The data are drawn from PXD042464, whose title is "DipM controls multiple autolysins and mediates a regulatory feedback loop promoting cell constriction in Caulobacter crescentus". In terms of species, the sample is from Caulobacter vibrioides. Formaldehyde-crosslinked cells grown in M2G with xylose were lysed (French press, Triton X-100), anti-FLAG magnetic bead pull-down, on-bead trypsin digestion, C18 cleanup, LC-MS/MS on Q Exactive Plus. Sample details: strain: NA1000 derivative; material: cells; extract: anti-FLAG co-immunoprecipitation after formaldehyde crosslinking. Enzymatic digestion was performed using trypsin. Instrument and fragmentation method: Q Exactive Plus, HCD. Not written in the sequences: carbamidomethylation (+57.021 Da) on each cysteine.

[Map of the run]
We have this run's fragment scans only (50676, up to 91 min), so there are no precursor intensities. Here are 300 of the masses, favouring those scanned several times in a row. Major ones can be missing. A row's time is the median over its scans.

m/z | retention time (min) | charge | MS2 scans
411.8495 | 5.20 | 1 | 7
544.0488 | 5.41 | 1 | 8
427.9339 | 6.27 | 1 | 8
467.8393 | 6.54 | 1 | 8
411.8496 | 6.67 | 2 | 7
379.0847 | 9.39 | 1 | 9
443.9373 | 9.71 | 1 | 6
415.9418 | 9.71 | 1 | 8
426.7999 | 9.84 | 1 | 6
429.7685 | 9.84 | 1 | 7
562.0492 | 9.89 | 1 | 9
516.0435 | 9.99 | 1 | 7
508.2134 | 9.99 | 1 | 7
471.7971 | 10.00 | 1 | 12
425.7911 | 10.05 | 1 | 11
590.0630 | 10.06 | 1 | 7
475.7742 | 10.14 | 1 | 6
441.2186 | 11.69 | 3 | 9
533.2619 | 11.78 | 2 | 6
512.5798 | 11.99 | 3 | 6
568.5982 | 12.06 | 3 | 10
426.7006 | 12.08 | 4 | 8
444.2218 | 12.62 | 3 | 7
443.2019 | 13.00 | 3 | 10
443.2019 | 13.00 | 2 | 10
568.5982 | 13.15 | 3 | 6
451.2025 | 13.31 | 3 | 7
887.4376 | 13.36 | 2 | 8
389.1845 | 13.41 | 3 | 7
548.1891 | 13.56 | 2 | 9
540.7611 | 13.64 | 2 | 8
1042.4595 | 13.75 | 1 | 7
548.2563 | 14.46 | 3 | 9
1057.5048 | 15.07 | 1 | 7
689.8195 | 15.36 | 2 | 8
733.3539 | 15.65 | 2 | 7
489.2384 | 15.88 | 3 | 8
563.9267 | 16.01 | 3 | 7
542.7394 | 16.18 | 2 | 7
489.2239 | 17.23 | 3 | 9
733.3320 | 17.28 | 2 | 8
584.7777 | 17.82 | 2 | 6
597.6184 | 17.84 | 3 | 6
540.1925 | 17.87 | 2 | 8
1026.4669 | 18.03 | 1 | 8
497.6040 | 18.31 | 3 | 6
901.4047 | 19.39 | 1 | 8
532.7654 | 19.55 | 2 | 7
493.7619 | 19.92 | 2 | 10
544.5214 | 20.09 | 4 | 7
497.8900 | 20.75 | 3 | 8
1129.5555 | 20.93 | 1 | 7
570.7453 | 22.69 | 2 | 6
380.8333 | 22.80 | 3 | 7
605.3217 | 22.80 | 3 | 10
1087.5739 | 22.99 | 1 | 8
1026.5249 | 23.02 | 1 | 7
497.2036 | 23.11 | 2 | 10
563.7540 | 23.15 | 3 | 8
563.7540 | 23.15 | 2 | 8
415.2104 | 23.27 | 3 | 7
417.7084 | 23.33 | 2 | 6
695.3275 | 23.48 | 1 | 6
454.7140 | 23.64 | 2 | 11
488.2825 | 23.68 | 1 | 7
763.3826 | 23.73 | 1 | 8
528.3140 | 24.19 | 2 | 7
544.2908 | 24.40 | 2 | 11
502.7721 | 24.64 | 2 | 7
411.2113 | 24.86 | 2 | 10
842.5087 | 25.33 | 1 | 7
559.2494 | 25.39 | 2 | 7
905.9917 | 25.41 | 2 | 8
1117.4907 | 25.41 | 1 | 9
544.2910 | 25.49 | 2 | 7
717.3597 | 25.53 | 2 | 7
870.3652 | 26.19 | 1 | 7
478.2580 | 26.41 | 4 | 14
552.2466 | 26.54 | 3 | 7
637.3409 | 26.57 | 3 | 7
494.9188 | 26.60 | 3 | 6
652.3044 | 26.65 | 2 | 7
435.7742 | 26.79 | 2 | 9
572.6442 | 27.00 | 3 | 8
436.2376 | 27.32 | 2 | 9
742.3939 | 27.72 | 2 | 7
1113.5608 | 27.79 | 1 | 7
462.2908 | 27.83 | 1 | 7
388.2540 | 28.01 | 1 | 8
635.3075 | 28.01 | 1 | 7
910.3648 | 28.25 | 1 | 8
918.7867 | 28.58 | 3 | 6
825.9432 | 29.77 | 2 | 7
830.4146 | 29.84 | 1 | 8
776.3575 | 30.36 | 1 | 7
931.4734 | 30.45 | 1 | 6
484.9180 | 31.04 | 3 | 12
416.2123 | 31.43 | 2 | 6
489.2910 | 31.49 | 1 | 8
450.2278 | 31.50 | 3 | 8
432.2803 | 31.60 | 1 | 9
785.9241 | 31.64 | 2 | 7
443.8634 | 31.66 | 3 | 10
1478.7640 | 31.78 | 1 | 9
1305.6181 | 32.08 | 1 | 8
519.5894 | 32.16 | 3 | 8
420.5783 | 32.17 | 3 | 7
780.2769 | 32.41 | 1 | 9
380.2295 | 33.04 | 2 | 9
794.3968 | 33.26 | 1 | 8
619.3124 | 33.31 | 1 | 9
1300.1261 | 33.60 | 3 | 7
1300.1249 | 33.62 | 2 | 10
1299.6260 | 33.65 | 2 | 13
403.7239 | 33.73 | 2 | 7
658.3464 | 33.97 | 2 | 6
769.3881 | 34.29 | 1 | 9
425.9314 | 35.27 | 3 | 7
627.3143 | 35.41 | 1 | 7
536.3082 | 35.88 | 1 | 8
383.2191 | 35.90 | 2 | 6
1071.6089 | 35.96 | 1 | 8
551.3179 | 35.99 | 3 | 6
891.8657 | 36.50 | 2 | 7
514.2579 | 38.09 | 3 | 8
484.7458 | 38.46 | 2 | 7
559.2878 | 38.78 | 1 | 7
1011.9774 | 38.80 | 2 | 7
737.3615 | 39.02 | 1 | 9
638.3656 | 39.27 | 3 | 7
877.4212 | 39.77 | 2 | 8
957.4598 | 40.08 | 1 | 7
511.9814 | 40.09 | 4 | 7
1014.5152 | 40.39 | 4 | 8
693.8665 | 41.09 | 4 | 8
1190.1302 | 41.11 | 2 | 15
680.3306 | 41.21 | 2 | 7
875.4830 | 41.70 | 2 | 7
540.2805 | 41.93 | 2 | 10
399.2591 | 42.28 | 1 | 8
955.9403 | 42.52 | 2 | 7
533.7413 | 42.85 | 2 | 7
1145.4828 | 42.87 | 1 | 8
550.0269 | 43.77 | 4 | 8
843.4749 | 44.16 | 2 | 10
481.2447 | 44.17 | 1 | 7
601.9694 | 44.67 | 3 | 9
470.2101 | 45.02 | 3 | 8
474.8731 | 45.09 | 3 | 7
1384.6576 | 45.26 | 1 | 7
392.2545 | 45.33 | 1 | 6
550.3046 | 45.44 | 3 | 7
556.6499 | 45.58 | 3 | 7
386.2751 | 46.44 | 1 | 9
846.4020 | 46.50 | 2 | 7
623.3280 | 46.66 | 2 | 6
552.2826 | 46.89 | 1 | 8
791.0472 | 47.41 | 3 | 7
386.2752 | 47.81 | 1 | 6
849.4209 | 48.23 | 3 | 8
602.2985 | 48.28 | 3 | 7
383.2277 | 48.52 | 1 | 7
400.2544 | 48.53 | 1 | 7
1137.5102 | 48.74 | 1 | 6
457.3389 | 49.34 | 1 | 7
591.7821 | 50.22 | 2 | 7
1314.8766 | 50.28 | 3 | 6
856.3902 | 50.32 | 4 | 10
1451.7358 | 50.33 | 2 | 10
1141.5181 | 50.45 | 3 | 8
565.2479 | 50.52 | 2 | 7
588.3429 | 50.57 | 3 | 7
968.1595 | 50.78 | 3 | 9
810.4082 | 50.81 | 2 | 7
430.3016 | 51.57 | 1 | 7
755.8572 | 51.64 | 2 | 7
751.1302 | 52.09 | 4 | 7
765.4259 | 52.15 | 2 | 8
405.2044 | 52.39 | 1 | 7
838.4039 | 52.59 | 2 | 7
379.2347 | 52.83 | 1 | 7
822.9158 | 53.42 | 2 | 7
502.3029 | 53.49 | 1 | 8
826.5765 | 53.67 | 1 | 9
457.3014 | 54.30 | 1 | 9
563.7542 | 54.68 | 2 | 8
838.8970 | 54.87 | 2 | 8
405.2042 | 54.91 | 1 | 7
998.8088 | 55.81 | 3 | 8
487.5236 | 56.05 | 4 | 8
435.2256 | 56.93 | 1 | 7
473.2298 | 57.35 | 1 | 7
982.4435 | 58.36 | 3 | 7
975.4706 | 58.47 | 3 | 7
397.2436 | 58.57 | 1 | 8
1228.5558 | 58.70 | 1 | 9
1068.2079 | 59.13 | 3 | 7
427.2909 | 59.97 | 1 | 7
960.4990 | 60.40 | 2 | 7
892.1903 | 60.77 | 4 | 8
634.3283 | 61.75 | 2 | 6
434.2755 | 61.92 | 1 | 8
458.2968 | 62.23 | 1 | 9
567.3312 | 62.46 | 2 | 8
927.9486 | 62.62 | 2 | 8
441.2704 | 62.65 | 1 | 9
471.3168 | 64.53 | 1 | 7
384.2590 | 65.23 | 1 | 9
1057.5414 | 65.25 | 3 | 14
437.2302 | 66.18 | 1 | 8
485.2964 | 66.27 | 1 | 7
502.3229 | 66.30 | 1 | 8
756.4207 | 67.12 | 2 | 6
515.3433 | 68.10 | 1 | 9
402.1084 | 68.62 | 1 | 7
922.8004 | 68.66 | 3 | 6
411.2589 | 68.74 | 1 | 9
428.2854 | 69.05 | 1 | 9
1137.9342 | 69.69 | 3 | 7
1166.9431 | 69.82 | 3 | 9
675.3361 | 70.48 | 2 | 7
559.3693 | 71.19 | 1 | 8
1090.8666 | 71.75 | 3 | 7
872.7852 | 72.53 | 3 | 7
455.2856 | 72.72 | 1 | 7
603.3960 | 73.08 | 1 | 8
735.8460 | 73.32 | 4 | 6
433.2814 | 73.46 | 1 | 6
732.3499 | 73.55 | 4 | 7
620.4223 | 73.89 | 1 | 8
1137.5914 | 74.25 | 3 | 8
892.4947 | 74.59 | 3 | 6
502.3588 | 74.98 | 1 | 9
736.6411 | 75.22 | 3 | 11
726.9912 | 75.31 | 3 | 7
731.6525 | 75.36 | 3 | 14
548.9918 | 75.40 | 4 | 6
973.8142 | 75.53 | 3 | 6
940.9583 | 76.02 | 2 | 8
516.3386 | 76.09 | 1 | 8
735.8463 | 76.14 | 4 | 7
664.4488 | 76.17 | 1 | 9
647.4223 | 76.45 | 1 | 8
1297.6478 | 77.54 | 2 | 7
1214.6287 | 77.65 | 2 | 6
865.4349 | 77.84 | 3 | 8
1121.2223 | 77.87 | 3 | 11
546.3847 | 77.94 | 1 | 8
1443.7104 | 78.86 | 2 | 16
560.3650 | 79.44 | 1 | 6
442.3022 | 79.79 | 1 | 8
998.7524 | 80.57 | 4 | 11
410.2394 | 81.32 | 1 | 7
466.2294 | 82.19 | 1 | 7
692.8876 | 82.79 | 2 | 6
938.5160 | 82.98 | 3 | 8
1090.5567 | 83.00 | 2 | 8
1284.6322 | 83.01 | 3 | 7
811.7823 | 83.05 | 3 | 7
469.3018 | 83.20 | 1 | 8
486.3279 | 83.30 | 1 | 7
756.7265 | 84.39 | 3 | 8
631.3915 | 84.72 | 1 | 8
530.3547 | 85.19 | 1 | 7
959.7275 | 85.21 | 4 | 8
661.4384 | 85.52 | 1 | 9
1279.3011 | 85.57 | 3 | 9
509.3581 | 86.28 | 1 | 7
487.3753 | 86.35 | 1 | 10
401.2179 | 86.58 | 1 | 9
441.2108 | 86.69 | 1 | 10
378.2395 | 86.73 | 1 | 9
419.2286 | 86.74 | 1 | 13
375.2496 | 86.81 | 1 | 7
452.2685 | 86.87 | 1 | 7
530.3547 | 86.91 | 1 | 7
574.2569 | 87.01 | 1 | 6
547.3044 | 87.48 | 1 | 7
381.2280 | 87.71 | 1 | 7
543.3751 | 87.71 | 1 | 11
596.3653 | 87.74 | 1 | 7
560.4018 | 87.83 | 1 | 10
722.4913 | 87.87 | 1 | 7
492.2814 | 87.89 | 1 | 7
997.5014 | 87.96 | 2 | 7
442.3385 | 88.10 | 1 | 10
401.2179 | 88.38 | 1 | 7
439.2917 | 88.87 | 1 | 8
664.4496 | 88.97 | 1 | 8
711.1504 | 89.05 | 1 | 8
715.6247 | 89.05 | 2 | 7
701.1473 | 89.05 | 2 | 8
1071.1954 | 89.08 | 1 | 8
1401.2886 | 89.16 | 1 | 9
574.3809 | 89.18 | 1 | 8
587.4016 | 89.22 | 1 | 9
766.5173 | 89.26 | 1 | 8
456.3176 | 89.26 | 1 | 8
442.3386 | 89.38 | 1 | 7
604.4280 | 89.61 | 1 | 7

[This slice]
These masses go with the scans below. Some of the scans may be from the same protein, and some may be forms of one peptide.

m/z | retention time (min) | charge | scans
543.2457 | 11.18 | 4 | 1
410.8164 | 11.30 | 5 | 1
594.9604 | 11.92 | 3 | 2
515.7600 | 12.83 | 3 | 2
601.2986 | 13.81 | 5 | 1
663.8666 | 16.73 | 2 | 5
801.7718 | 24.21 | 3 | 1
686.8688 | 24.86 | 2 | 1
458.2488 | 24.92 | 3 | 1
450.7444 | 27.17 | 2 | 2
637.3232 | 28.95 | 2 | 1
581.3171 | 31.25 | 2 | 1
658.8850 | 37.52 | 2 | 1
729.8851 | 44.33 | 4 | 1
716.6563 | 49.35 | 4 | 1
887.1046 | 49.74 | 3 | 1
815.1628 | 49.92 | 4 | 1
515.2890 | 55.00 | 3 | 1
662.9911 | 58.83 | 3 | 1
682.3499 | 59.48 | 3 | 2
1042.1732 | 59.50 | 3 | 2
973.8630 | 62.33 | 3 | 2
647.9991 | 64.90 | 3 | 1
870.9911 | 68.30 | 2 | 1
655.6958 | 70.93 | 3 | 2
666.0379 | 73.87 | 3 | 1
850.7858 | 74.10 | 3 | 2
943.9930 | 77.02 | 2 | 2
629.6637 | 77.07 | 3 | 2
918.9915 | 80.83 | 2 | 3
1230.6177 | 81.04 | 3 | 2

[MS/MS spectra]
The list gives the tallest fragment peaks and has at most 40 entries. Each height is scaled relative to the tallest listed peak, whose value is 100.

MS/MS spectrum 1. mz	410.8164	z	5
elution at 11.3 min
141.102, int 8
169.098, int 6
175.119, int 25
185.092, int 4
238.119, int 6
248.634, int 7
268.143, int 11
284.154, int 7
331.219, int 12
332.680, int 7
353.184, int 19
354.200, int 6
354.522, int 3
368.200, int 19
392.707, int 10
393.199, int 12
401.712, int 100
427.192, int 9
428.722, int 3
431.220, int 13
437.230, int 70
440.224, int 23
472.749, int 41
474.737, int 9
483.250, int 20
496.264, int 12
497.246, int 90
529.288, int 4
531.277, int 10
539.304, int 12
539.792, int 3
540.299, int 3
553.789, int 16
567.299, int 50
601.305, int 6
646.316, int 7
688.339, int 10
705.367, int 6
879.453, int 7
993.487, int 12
Annotation: y7++ 401.712, b10++ 497.246, y8++ 437.230, b5 567.299, y9++ 472.749, y1 175.119, b9++ 440.224, y6++ 353.184, b7++ 368.200, b11++ 553.789, b9-H2O++ 431.220, b4 496.264, y7-NH3++ 393.199, y2 331.219, b10 993.487, a5 539.304, y7+++ 268.143, y6-NH3 688.339, y7-H2O++ 392.707, int PASGN 427.192, int AP-CO 141.102, b6++ 332.680, b5++ 284.154, b4++ 248.634, int AP 169.098, y6 705.367, y5-NH3 601.305, int PS 185.092, y10++ 529.288
Matches:
* TRTHAPASGNLAAPSSAERR (99%)

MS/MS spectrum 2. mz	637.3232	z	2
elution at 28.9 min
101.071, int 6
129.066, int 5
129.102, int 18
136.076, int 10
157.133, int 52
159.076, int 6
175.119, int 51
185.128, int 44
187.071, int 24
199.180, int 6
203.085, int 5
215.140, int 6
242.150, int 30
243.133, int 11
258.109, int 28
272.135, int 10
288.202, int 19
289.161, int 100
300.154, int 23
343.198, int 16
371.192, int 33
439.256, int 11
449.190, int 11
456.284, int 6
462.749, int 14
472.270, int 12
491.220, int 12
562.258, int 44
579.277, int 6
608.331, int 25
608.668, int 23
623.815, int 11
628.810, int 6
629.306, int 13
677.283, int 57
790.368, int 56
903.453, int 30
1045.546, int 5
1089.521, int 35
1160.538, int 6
Annotation: y2 289.161, y6 677.283, y7 790.368, a2 157.133, y1 175.119, y5 562.258, b2 185.128, y10 1089.521, b4 371.192, y8 903.453, b3 242.150, int AGE 258.109, int GE 187.071, int GEL 300.154, a4 343.198, y4 491.220, int EL 243.133, y2-NH3 272.135, int AS 159.076, int EL-CO 215.140, p-NH3++ 628.810, int AG-CO 101.071, int AG 129.066
Matches:
* LAGELLDASN[Deamidated]NR (98%)

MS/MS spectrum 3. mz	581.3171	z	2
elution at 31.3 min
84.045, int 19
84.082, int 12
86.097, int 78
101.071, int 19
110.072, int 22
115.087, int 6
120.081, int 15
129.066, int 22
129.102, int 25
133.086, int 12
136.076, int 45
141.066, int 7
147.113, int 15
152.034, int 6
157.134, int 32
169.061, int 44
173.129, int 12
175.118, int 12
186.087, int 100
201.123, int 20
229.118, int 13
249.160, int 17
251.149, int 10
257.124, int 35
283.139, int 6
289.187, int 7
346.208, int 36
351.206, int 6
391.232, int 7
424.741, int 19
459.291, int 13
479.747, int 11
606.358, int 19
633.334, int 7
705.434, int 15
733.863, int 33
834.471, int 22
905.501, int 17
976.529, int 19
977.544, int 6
Annotation: b2 186.087, immonium L/I 86.097, b2-NH3 169.061, y4 346.208, b3 257.124, y1-H2O 129.102, y8 834.471, int GA 129.066, y2-NH3 201.123, immonium Q 101.071, y6 606.358, immonium E-H2O 84.045, y9 905.501, y7 705.434, y1 147.113, immonium F 120.081, y5 459.291, int EV 229.118, immonium K-NH3 84.082, y3 289.187
Matches:
* GQAAEVFIGAAK (99%)

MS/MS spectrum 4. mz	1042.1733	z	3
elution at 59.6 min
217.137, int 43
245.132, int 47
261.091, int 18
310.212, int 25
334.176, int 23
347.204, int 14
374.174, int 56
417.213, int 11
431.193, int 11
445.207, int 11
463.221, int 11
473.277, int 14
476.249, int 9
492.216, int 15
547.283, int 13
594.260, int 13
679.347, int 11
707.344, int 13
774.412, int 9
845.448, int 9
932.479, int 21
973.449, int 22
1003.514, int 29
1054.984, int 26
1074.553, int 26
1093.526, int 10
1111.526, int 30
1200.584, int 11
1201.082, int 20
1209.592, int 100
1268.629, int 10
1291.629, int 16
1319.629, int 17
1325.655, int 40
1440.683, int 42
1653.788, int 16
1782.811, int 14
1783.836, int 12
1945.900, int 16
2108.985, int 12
Annotation: y23++ 1209.592, b3 374.174, b2 245.132, a2 217.137, y15 1440.683, y14 1325.655, y21++ 1111.526, y10 1003.514, y11 1074.553, y20++ 1054.984, int PVL 310.212, int LGY 334.176, y19++ 973.449, y9 932.479, y23-NH3++ 1201.082, int ME 261.091, y25++ 1319.629, y19 1945.900, y17 1653.788, int YPVL 473.277, y3 347.204, y5 547.283, b6 707.344, a6 679.347, int ELGY 463.221, int MELG 431.193, y23-H2O++ 1200.584, int GYPV 417.213, y13 1268.629, y8 845.448, y4 476.249, y7 774.412
Matches:
* LMELGYPVLYYENVDGGHAASANLAETAR (99%)

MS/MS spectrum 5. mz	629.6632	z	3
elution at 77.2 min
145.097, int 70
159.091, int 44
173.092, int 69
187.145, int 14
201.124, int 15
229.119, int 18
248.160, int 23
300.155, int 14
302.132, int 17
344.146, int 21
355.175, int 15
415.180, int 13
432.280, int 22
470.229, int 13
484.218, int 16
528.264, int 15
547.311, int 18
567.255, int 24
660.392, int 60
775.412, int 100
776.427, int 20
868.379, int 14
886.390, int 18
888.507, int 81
Annotation: y7 775.412, y8 888.507, a2 145.097, b2 173.092, y6 660.392, immonium W 159.091, y2 248.160, y4 432.280, int DID 344.146, int LD 229.119, y5 547.311, b8 886.390, b3 302.132, int EPAW 484.218, int LD-CO 201.124, int PAW 355.175, b8-H2O 868.379, int IDA 300.155, int DIDA 415.180, b5 470.229
Matches:
* TAEPAWETILDIDALTK (99%)

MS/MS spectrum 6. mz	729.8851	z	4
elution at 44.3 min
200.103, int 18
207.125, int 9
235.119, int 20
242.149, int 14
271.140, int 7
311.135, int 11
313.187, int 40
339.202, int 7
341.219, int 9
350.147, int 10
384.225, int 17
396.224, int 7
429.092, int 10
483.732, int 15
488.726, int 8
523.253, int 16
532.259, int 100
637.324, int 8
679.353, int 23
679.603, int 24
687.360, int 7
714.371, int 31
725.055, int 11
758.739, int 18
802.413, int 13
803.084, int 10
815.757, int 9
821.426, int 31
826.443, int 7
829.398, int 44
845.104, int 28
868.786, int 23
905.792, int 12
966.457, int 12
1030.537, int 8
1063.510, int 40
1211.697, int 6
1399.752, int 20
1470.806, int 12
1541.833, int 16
Annotation: y9++ 532.259, y7 829.398, b3 313.187, y9 1063.510, y6 714.371, y22+++ 821.426, y23+++ 845.104, y24+++ 868.786, int PH 235.119, y20+++ 758.739, int QA 200.103, b4 384.225, y8++ 483.732, int LQ 242.149, y21+++ 802.413, y8 966.457, y19+++ 725.055, int PHN[Deamidated] 350.147, int PH-CO 207.125, y3 341.219, y18++ 1030.537, y11++ 637.324, int QAA 271.140, y18+++ 687.360
Matches:
* ALQAAGMTITTIRDVTPIPHN[Deamidated]GCRPPK (98%)

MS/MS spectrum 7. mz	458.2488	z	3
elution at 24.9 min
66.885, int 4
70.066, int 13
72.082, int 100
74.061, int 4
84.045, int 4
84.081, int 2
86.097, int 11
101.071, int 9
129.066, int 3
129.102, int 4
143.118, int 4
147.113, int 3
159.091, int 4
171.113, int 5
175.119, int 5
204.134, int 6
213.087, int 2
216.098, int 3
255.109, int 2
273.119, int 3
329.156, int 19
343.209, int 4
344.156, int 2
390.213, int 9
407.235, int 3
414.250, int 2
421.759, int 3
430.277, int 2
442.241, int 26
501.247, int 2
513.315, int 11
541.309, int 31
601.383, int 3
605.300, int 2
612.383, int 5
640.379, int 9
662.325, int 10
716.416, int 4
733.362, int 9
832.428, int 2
Annotation: immonium V 72.082, b5 541.309, b4 442.241, b3 329.156, a5 513.315, immonium L/I 86.097, y6 662.325, y3 390.213, y7 733.362, immonium Q 101.071, b6 640.379, y2 204.134, a6 612.383, int VA 171.113, y1++ 74.061, int VA-CO 143.118, immonium W 159.091, y1-H2O 129.102, immonium Q-NH3 84.045, int SQ 216.098, int GSQ 273.119, y1 147.113, int AG 129.066, y4-NH3 501.247, immonium K-NH3 84.081, y8 832.428, y5 605.300, int AGSQ 344.156, int GSQ-H2O 255.109
Matches:
* RGDIVVAGSQWGK (99%)

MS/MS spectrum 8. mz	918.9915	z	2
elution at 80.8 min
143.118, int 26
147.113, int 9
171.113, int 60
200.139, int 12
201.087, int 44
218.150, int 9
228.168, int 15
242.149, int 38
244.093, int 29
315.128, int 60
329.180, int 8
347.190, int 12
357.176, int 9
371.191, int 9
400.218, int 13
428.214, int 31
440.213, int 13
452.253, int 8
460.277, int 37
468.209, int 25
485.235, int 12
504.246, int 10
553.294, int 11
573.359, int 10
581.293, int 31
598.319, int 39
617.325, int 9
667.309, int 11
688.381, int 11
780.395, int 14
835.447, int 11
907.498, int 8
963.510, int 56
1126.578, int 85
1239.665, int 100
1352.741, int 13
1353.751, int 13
Annotation: y11 1239.665, y10 1126.578, int AEN 315.128, b2 171.113, y9 963.510, int AE 201.087, b6 598.319, b3 242.149, y4 460.277, b6-NH3 581.293, int AENI 428.214, int EN 244.093, a2 143.118, b5-NH3 468.209, y12 13C 1353.751, y12 1352.741, y2-H2O 200.139, y3 347.190, b5 485.235, y7 835.447, y6 688.381, y5 573.359, y2 218.150, y1 147.113, b4 371.191, int ENI 357.176, y3-H2O 329.180
Matches:
* AVAENIIYGAFDILEAK (99%)

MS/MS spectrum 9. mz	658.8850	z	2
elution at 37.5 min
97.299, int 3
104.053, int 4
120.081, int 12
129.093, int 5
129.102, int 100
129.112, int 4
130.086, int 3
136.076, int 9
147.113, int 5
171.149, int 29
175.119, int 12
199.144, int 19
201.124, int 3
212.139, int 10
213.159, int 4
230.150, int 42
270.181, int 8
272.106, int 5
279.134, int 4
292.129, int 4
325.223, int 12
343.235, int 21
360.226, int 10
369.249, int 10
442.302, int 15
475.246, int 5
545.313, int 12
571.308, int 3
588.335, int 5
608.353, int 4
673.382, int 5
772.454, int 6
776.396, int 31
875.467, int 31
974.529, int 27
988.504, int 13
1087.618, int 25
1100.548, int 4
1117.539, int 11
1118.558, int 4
Annotation: y1-H2O 129.102, b2 230.150, y7 776.396, y8 875.467, int VV-CO 171.149, y9 974.529, y10 1087.618, b3 343.235, int VV 199.144, b4 442.302, b3-H2O 325.223, b2-H2O 212.139, int LVVG 369.249, y3 360.226, y4 475.246, y5 588.335, y1 147.113, int LV 213.159, immonium M 104.053, y1-NH3 130.086, y5-NH3 571.308
Matches:
* TKLVVGMLDNVK (99%)

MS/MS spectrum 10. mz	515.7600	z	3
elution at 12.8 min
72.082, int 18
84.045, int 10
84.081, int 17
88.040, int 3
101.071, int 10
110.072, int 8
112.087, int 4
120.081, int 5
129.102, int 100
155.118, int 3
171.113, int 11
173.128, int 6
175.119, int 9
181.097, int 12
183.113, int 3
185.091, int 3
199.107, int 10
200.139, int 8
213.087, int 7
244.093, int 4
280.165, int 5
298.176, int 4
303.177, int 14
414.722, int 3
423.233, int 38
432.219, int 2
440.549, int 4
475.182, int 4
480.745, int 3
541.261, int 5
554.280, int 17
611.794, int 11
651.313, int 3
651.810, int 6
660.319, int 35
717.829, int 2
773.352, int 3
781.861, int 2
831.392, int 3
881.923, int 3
Annotation: nothing assigned
Matches: unassigned

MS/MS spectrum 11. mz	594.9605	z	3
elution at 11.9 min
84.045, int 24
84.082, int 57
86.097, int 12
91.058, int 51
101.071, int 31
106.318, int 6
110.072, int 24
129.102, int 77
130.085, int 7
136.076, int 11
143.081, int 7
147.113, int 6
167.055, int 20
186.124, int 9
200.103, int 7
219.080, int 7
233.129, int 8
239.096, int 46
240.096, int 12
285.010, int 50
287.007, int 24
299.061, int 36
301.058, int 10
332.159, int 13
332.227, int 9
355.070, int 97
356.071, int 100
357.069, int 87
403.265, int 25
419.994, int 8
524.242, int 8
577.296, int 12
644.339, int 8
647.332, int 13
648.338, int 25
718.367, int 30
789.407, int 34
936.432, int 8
Annotation: y1-H2O 129.102, immonium K-NH3 84.082, y8 789.407, immonium Q 101.071, y7 718.367, b6 648.338, y4 403.265, immonium E-H2O 84.045, y6 647.332, b5 577.296, immonium Y 136.076, y3 332.227, b10-H2O++ 524.242, y9 936.432, y1-NH3 130.085, y1 147.113
Matches:
* KSTPYAAQM[Oxidation]AAEDAGKK (99%)

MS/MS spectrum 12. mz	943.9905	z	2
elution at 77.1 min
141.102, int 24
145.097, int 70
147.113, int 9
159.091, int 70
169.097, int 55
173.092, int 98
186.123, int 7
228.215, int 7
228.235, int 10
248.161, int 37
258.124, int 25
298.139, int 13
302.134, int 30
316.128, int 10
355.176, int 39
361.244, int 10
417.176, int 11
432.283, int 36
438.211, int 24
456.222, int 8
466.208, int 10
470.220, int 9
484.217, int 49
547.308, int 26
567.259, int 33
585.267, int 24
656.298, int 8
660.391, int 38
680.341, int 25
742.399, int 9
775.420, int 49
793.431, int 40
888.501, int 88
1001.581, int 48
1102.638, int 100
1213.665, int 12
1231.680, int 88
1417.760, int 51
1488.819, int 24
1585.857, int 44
Same neutral mass as scan 5, at another charge and at about the same time. Recurring here: that scan's b3, b5, y2, y4, y5, y6, y7 and y8.
Annotation: y10 1102.638, b2 173.092, y8 888.501, y11 1231.680, a2 145.097, immonium W 159.091, int PA 169.097, y12 1417.760, y7 775.420, int EPAW 484.217, y9 1001.581, y14 1585.857, y14++ 793.431, int PAW 355.176, y6 660.391, y2 248.161, y4 432.283, b3 302.134, y5 547.308, int AW 258.124, y13 1488.819, int PA-CO 141.102, int PAWET 585.267, int AEP 298.139, y11-H2O 1213.665, int WET 417.176, y3 361.244, int WE 316.128, b5 470.220, y1 147.113, b6 656.298
Matches:
* TAEPAWETILDIDALTK (99%)

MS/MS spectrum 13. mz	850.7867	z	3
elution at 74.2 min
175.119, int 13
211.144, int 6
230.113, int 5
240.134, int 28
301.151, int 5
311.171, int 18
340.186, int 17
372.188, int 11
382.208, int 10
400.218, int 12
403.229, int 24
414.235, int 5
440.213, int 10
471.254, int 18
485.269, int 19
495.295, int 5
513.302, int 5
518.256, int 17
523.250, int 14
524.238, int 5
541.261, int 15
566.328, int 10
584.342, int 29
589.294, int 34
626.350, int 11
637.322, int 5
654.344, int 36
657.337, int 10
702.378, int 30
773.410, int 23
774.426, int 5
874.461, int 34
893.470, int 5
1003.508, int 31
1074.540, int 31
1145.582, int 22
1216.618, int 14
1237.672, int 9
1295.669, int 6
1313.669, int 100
Annotation: y13 1313.669, int PLESNL 654.344, y5 589.294, y8 874.461, y10 1074.540, y9 1003.508, y6 702.378, b7 584.342, int PAA 240.134, y3 403.229, y7 773.410, y11 1145.582, b6 471.254, b4-H2O 311.171, y4 518.256, int PLE 340.186, int PLESN 541.261, y12 1216.618, y1 175.119, b5 400.218, b5-H2O 382.208, y13++ 657.337, int PAAAE 440.213, b7-H2O 566.328, b13 1237.672, int LP 211.144, y13-H2O 1295.669, int AASA 301.151, int AAS 230.113
Matches:
* VAASAALPLESNLPAAAETALADVER (99%)

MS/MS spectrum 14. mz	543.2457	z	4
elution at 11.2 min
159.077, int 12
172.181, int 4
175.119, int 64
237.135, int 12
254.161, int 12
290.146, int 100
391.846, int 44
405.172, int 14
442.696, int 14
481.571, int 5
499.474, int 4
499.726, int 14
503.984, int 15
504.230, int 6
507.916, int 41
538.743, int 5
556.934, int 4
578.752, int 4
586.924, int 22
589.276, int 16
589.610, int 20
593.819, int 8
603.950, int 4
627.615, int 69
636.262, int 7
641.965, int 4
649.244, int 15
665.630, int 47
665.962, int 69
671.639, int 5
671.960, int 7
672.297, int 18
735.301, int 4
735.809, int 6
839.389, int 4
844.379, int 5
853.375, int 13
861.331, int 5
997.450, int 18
Annotation: y2 290.146, b18+++ 627.615, b19+++ 665.962, y1 175.119, y9+++ 391.846, b15+++ 507.916, y16+++ 586.924, b17+++ 13C 589.610, b11 997.450, b17+++ 589.276, y5 649.244, y3 405.172, b2 159.077, int PR 254.161, y10-NH3++ 636.262, y7 861.331, p-H2O++++ 538.743, y9-NH3++ 578.752
Matches:
* SAPRPGGGAMDRRPDEDDDR (90%)

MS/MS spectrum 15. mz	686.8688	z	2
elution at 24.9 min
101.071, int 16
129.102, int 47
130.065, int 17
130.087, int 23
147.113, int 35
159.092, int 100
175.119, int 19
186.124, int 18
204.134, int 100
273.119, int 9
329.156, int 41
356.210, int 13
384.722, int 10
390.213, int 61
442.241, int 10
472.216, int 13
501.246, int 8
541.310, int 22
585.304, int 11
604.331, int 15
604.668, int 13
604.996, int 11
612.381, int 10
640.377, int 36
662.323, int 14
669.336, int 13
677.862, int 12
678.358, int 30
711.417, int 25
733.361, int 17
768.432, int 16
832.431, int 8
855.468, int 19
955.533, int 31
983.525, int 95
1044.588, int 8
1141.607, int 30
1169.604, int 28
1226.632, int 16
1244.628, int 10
The same neutral mass as scan 7, at another charge and at about the same time. Shared peaks include scan 7's b5, b6, y1, y2, y3, y6, y7 and y8.
Annotation: immonium W 159.092, y2 204.134, b10 983.525, y3 390.213, y1-H2O 129.102, b3 329.156, b6 640.377, y1 147.113, a10 955.533, y11-H2O 1141.607, p-NH3++ 678.358, b11 1169.604, b7 711.417, y1-NH3 130.087, b5 541.310, b9 855.468, y2-H2O 186.124, y7 733.361, b12 1226.632, immonium Q 101.071, b8 768.432, y6 662.323, b7++ 356.210, p-H2O++ 677.862, b11++ 585.304, a6 612.381, b4 442.241, b8++ 384.722, int GSQ 273.119, y8 832.431, y4-NH3 501.246, y10 1044.588
Matches:
* RGDIVVAGSQWGK (99%)

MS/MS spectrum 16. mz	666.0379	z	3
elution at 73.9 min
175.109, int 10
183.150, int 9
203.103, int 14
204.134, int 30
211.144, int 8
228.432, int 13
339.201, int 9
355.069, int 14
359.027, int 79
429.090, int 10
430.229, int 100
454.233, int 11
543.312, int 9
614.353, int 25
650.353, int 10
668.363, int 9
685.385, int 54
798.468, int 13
Annotation: y4 430.229, y7 685.385, y2 204.134, y6 614.353, b2 203.103, y8 798.468, a2 175.109, int PIQ 339.201, y5 543.312, int PI-CO 183.150, y7-NH3 668.363, int PI 211.144
Matches:
* TTPIQDTILSQLAALPEGK (90%)

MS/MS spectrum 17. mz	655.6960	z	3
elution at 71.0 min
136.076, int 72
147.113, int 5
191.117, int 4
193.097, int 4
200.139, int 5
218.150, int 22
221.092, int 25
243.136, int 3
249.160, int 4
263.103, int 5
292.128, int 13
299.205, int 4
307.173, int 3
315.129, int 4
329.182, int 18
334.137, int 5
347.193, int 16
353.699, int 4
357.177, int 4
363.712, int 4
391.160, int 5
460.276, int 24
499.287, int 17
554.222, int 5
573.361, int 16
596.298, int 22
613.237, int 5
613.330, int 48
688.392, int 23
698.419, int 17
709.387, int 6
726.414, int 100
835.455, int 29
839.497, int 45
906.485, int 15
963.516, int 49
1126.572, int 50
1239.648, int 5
Against scan 8, this peptide measures about 128.10 Da heavier. The peaks in common include scan 8's y3, y4, y5, y6, y7, y9, y10 and y11. Shifted by that mass: that scan's b2 to 299.205 (b3 here), b4 to 499.287 (b5 here), b5 to 613.330 (b6 here), b6 to 726.414 (b7 here).
Annotation: b7 726.414, immonium Y 136.076, y10 1126.572, y9 963.516, b6 613.330, b8 839.497, y7 835.455, int YG 221.092, y4 460.276, y6 688.392, b6-NH3 596.298, y2 218.150, y3-H2O 329.182, b5 499.287, a7 698.419, y3 347.193, y5 573.361, y8 906.485, int YGA 292.128, b7-NH3 709.387, b2 200.139, int FD 263.103, int GAFD 391.160, int AFD 334.137, y11 1239.648, y1 147.113, b3 299.205, int ENI 357.177, b7++ 363.712, int YG-CO 193.097, int AEN 315.129, int LE 243.136, b6++ 307.173
Matches:
* KAVAENIIYGAFDILEAK (99%)

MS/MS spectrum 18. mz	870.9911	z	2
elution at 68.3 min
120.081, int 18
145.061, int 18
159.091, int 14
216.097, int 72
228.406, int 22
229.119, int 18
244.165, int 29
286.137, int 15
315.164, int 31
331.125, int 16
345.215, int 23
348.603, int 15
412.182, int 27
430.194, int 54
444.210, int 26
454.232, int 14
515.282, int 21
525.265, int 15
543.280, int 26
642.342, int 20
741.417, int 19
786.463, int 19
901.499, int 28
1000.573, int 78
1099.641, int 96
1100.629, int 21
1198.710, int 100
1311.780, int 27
Annotation: y12 1198.710, y11 1099.641, y10 1000.573, b3 216.097, b5 430.194, b4 315.164, y2 244.165, y9 901.499, y13 1311.780, b5-H2O 412.182, b6 543.280, y3 345.215, a6 515.282, b7 642.342, b8 741.417, y8 786.463, b2 145.061, int DI 229.119, b6-H2O 525.265
Matches:
* SGAVDIVVVDSVAALTPK (99%)

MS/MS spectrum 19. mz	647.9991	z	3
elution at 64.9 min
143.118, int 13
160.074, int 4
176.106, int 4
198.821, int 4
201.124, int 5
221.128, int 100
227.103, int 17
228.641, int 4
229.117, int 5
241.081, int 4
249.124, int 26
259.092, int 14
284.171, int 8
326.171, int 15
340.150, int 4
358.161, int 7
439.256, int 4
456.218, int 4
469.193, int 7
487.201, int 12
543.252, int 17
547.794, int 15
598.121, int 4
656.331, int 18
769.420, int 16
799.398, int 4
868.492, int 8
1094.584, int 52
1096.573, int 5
Annotation: a2 221.128, y10 1094.584, b2 249.124, y6 656.331, int PE 227.103, y5 543.252, y7 769.420, int DIP 326.171, y10++ 547.794, int EE 259.092, int EELD 487.201, y2 284.171, y8 868.492, int ELD 358.161, int LS 201.124, int LD 229.117, int EE-H2O 241.081, int ELD-H2O 340.150, y4 456.218, int LDIP 439.256
Matches:
* TFEELDIPEVLLSGDHK (99%)

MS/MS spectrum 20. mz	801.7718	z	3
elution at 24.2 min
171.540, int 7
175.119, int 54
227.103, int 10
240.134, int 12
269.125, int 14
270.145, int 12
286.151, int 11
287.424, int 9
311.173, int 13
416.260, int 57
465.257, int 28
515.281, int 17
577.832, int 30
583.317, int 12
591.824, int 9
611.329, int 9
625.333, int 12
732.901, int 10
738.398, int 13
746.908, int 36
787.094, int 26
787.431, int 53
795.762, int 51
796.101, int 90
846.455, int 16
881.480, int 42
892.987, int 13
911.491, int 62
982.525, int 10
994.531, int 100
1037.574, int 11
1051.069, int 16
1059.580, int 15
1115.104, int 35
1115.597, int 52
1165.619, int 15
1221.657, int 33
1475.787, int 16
Annotation: b22++ 994.531, p-NH3+++ 796.101, y8 911.491, y3 416.260, y1 175.119, b24++ 13C 1115.597, p-H2O+++ 795.762, b20++ 881.480, b17++ 746.908, b24++ 1115.104, y12 1221.657, b10++ 465.257, b23++ 1051.069, b17-NH3 1475.787, y21-NH3++ 1059.580, b13-NH3 1165.619, b4 269.125, y18++ 892.987, int PAAA 311.173, b17-NH3++ 738.398, int PAT 270.145, y5-NH3 625.333, b13-NH3++ 583.317, int PAA 240.134, y2-NH3 286.151, int PE 227.103, y9 982.525, b13++ 591.824, y12++ 611.329
Matches:
* GPGGPPRGPRPGVPAAAPATPEIQR (90%)

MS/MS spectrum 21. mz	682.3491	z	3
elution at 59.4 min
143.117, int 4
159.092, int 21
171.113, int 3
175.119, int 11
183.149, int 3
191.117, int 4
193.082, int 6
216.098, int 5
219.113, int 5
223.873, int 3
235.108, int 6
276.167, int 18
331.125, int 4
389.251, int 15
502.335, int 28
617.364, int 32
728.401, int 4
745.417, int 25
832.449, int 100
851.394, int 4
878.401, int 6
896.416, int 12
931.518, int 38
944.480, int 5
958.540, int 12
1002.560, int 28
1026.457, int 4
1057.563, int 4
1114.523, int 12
Annotation: y7 832.449, y8 931.518, y5 617.364, y4 502.335, y9 1002.560, y6 745.417, y2 276.167, y3 389.251, b9 1114.523, b7 896.416, y1 175.119, b7-H2O 878.401, int FA 219.113, int SQ 216.098, int SQD 331.125, int FA-CO 191.117, int AV-CO 143.117, y6-NH3 728.401, b8-NH3 1026.457, int AV 171.113
Matches:
* QKVYDDFFAVSQDLITR (99%)

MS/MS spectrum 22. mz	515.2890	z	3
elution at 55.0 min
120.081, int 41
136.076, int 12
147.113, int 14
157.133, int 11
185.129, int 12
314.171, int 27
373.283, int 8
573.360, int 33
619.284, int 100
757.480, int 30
Annotation: b5 619.284, immonium F 120.081, y5 573.360, y7 757.480, int ALE 314.171, y1 147.113, int AL 185.129, int AL-CO 157.133, y3 373.283
Matches:
* ARFEDPAALEALLK (90%)

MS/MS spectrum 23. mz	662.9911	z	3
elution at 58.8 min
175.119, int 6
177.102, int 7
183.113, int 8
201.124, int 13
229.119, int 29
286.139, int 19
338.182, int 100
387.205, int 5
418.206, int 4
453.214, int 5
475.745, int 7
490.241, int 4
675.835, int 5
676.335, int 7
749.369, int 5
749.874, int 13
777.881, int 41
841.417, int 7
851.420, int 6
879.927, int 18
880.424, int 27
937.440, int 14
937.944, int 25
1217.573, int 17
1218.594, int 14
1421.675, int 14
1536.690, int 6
Annotation: y2 338.182, y13++ 777.881, b2 229.119, y15++ 13C 880.424, y16++ 13C 937.944, b3 286.139, y15++ 879.927, y16++ 937.440, a2 201.124, y11++ 13C 676.335, y1 175.119, y14++ 851.420, y11++ 675.835, y3 453.214, y12++ 749.369
Matches:
* LDGFGFIEAVRVDDDYR (99%)

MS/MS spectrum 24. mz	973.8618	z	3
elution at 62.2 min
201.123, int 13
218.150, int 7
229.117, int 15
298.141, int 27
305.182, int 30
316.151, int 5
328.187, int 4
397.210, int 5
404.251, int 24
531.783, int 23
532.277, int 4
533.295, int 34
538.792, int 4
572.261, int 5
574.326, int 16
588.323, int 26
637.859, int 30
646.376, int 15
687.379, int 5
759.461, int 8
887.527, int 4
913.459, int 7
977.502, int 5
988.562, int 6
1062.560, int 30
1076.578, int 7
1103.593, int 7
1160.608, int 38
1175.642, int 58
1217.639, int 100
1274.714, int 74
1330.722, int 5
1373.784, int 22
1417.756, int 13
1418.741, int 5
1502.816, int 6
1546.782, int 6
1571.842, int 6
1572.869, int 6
Annotation: y12 1217.639, b11 1274.714, b10 1175.642, y11 1160.608, y5 533.295, y3 305.182, b9 1062.560, b11++ 637.859, int VES-H2O 298.141, b10++ 588.323, y4 404.251, b9++ 531.783, b12 1373.784, y6 646.376, int VE 229.117, y14 1417.756, y2-NH3 201.123, y7 759.461, y2 218.150, y10 1103.593, b14-H2O 1571.842, b13 1502.816, y9 988.562, y15 1546.782, int VES 316.151, y13 1330.722, y8 887.527, int VVE 328.187
Matches:
* VVNELLQHEIVVESLGGDTQLIEVSAK (99%)

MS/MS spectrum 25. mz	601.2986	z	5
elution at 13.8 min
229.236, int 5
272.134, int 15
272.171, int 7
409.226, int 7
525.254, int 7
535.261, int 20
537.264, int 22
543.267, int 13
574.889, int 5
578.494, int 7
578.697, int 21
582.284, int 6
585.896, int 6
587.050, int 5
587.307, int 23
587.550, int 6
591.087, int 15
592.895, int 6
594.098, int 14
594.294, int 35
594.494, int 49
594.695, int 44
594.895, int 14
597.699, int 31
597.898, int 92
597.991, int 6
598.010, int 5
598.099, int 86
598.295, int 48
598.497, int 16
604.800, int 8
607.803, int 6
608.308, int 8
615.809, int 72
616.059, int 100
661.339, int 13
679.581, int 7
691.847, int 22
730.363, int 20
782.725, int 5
Annotation: p-NH3^5 597.898, p-NH3^5 13C 598.099, p-NH3^5 13C2 598.295, p-H2O^5 597.699, y12++ 691.847, y19+++ 730.363, p-NH3^5 13C3 598.497, b2 272.134, y5 661.339, y10++ 13C 608.308, b4-H2O 525.254, y6++ 409.226, y10++ 607.803
Matches:
* DRRDDRPSTTTYRPAPQGDRPFNQR (90%)

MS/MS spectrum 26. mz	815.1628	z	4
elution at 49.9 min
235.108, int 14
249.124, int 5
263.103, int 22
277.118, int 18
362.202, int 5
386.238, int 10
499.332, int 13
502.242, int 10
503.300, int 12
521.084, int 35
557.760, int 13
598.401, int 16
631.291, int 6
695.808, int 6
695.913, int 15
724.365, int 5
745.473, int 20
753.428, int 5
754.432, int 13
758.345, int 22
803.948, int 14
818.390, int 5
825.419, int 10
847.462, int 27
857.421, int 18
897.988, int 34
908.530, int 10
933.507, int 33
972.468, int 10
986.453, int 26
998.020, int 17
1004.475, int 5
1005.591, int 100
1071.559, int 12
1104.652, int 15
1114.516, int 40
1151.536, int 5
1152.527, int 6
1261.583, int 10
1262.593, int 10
Annotation: y8 1005.591, b10 1114.516, y16++ 897.988, y17++ 933.507, y15++ 847.462, b9 986.453, b2 263.103, b7 758.345, y6 745.473, b8 857.421, int FE 277.118, y18++ 998.020, y5 598.401, y9 1104.652, y12++ 695.913, y14++ 803.948, a2 235.108, b10++ 557.760, y4 499.332, y8++ 503.300, y19++ 1071.559, y7 908.530, int GTKV 386.238, b11 13C 1262.593, b11 1261.583, b11++ 631.291, b12++ 695.808, y13++ 753.428, int FE-CO 249.124
Matches:
* FDASTHVVEQFEATSTDGTKVPYFVVRPK with an M+2 precursor (99%)

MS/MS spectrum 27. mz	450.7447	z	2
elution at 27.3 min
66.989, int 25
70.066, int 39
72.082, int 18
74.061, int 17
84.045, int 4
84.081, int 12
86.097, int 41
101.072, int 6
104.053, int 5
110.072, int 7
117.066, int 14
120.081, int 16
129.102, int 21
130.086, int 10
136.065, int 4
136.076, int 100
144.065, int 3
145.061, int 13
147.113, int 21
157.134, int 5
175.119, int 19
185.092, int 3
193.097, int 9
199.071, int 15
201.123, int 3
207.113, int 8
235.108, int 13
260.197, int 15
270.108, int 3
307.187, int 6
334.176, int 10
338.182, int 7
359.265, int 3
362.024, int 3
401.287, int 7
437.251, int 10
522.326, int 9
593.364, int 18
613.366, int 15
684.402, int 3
Annotation: immonium Y 136.076, immonium L/I 86.097, y1 147.113, y1-H2O 129.102, immonium V 72.082, y5 593.364, y2 260.197, a2 117.066, int YA 235.108, b2 145.061, immonium K-NH3 84.081, int AYV 334.176, y1-NH3 130.086, y4 522.326, int YA-CO 207.113, y3 359.265
Matches:
* SGYAYVLK (99%)

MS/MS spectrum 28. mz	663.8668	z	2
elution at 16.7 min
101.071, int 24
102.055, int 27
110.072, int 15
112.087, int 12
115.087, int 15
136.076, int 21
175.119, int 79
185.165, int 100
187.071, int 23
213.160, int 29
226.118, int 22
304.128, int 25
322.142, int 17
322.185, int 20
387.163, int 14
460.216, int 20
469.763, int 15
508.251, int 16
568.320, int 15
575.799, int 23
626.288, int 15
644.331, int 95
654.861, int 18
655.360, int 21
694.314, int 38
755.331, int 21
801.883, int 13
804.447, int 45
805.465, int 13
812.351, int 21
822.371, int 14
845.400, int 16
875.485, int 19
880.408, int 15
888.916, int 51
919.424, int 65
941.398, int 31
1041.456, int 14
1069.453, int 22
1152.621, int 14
Annotation: y1 175.119, y8-NH3 804.447, b3-H2O 304.128, int APG 226.118, p-NH3++ 655.360, immonium Y 136.076, y9-NH3 875.485, p-H2O++ 654.861, b3 322.142, y6 568.320, b12 1152.621, immonium R-NH3 112.087
Matches:
* YSALAPRPAPGAR (90%)
Apparently also in the isolation window: DDRPAAEGEQPQGEGEFR/3 at m/z 663.30, with y2 322.185, b3 387.163, y4 508.251, b6 626.288, y6 694.314, b7 755.331, b8 812.351, y7 822.371, y8 919.424, b9 941.398, b10 1069.453

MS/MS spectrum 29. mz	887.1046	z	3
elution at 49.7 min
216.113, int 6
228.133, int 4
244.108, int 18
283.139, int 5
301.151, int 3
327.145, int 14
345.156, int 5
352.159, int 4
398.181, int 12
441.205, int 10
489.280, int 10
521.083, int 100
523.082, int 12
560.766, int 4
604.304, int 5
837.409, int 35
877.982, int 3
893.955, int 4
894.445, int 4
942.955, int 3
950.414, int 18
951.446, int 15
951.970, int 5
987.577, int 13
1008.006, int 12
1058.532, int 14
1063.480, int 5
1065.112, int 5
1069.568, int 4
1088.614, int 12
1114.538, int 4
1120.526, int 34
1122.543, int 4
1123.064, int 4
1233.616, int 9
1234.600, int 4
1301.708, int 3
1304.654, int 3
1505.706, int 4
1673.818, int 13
Annotation: y17++ 837.409, y11 1120.526, y9 950.414, b2 244.108, y19++ 951.446, b3-H2O 327.145, y21++ 1058.532, y17 1673.818, y20++ 1008.006, b4-H2O 398.181, y4 489.280, y12 1233.616, a2 216.113, int PAN 283.139, b3 345.156, y10 1063.480, y5 604.304, b25-NH3++ 1234.600, y22++ 1122.543, y11++ 560.766, int GLG 228.133, y18++ 893.955, y15 1505.706, y19-NH3++ 942.955, y13 1304.654, int TAQ 301.151
Matches:
* GWTAQTLDLPANSAIGLGSSDDKGER (99%)

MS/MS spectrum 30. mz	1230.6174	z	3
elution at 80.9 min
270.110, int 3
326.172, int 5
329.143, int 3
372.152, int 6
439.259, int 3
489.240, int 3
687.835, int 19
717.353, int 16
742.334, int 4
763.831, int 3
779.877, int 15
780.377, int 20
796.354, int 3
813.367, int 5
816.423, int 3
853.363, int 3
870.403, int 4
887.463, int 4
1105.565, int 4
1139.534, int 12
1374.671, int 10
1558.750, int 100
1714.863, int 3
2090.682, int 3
Annotation: y15 1558.750, y15++ 13C 780.377, y13++ 687.835, y6 717.353, y15++ 779.877, b11 1139.534, y13 1374.671, b3 372.152, b7 813.367, int PVE 326.172, b8 870.403, y10 1105.565, y8 887.463, b6 742.334, y7 816.423, y17 1714.863, int PVEI 439.259, b7-NH3 796.354, b8-NH3 853.363, y4 489.240, int QEA 329.143, int PGD 270.110
Matches:
* NEQLQEAGPATPVEILGLDGVPSPGDAFAVVENEAR (90%)

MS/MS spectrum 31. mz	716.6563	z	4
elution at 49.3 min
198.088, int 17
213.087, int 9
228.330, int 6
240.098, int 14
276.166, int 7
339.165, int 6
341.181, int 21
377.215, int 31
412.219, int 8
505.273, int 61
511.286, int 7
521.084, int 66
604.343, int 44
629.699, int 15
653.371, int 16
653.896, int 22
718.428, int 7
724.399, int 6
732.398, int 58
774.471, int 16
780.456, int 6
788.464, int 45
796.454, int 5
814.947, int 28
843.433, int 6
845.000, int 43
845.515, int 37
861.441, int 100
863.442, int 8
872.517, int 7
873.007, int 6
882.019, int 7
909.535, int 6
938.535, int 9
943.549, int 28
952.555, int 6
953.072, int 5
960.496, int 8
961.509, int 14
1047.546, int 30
Annotation: y7 861.441, y4 505.273, y6 732.398, b16++ 788.464, y5 604.343, b17++ 845.000, y3 377.215, y9 1047.546, b19-H2O++ 943.549, b13++ 653.896, int PDK 341.181, b7 653.371, int PD 213.087, b10 938.535, y8 960.496, int APDK 412.219, int PDKAV 511.286, y2 276.166, y7-H2O 843.433, b8 724.399, b19++ 952.555
Matches:
* AAPDKAVATLVLRPTALQSVEQVQTTR (99%)

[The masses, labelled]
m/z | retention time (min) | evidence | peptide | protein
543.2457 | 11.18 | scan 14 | SAPRPGGGAMDRRPDEDDDR | infB
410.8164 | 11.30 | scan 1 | TRTHAPASGNLAAPSSAERR | infB
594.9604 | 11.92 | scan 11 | KSTPYAAQM[Oxidation]AAEDAGKK | rpsK
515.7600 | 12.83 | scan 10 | unknown | -
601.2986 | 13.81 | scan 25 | DRRDDRPSTTTYRPAPQGDRPFNQR | infB
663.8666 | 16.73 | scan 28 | YSALAPRPAPGAR | infB
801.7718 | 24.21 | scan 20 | GPGGPPRGPRPGVPAAAPATPEIQR | infB
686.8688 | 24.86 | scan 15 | RGDIVVAGSQWGK | infB
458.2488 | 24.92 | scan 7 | RGDIVVAGSQWGK | infB
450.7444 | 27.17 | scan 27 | SGYAYVLK | Serine protease, peptidase family S9A (A0A0H3CD87)
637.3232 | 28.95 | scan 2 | LAGELLDASN[Deamidated]NR | rpsG
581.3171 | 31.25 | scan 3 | GQAAEVFIGAAK | Iron-sulfur cluster carrier protein (A0A0H3CBE0)
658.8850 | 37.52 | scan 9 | TKLVVGMLDNVK | Serine protease, peptidase family S9A (A0A0H3CD87)
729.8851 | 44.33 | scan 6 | ALQAAGMTITTIRDVTPIPHN[Deamidated]GCRPPK | rpsK
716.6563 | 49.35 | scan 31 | AAPDKAVATLVLRPTALQSVEQVQTTR | Serine protease, peptidase family S9A (A0A0H3CD87)
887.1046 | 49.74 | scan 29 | GWTAQTLDLPANSAIGLGSSDDKGER | Serine protease, peptidase family S9A (A0A0H3CD87)
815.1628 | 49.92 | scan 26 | FDASTHVVEQFEATSTDGTKVPYFVVRPK with an M+2 precursor | Serine protease, peptidase family S9A (A0A0H3CD87)
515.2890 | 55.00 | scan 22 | ARFEDPAALEALLK | lpxK
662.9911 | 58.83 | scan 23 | LDGFGFIEAVRVDDDYR | cheYI
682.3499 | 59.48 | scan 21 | QKVYDDFFAVSQDLITR | Serine protease, peptidase family S9A (A0A0H3CD87)
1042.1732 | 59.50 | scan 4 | LMELGYPVLYYENVDGGHAASANLAETAR | Serine protease, peptidase family S9A (A0A0H3CD87)
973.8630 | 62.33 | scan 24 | VVNELLQHEIVVESLGGDTQLIEVSAK | infB
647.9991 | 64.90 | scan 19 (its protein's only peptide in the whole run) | TFEELDIPEVLLSGDHK | trmD (rests on one peptide)
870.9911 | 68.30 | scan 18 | SGAVDIVVVDSVAALTPK | recA
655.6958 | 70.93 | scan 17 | KAVAENIIYGAFDILEAK | rpsG
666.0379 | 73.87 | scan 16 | TTPIQDTILSQLAALPEGK | DUF3253 domain-containing protein (A0A0H3ICZ1)
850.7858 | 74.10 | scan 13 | VAASAALPLESNLPAAAETALADVER | Inner membrane protein (A0A0H3C2N3)
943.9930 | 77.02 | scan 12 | TAEPAWETILDIDALTK | Serine protease, peptidase family S9A (A0A0H3CD87)
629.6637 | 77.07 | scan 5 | TAEPAWETILDIDALTK | Serine protease, peptidase family S9A (A0A0H3CD87)
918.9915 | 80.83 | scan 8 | AVAENIIYGAFDILEAK | rpsG
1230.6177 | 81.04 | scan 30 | NEQLQEAGPATPVEILGLDGVPSPGDAFAVVENEAR | infB

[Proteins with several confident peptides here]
- Scans 1, 7, 14, 15, 20, 24, 25, 28 and 30: 8 peptides of Translation initiation factor IF-2 (infB, Q9AC25). These scans cover residues 49-68, 212-236, 296-333, 337-356, 627-653, 710-722 and 731-766 of its 1009 residues.
- Scans 2, 8 and 17: 3 peptides of Small ribosomal subunit protein uS7 (rpsG, B8H415). These scans cover residues 36-53 and 121-132 of its 157 residues.
- Scans 4, 5, 9, 12, 21, 26, 27, 29 and 31: 8 peptides of Serine protease, peptidase family S9A (CCNA_03802, A0A0H3CD87). These scans cover residues 133-149, 230-237, 344-382, 394-419, 453-481, 547-563 and 675-703 of its 718 residues.
- Scans 6 and 11: 2 peptides of Small ribosomal subunit protein uS11 (rpsK, B8H4F7). These scans cover residues 57-73 and 99-125 of its 129 residues.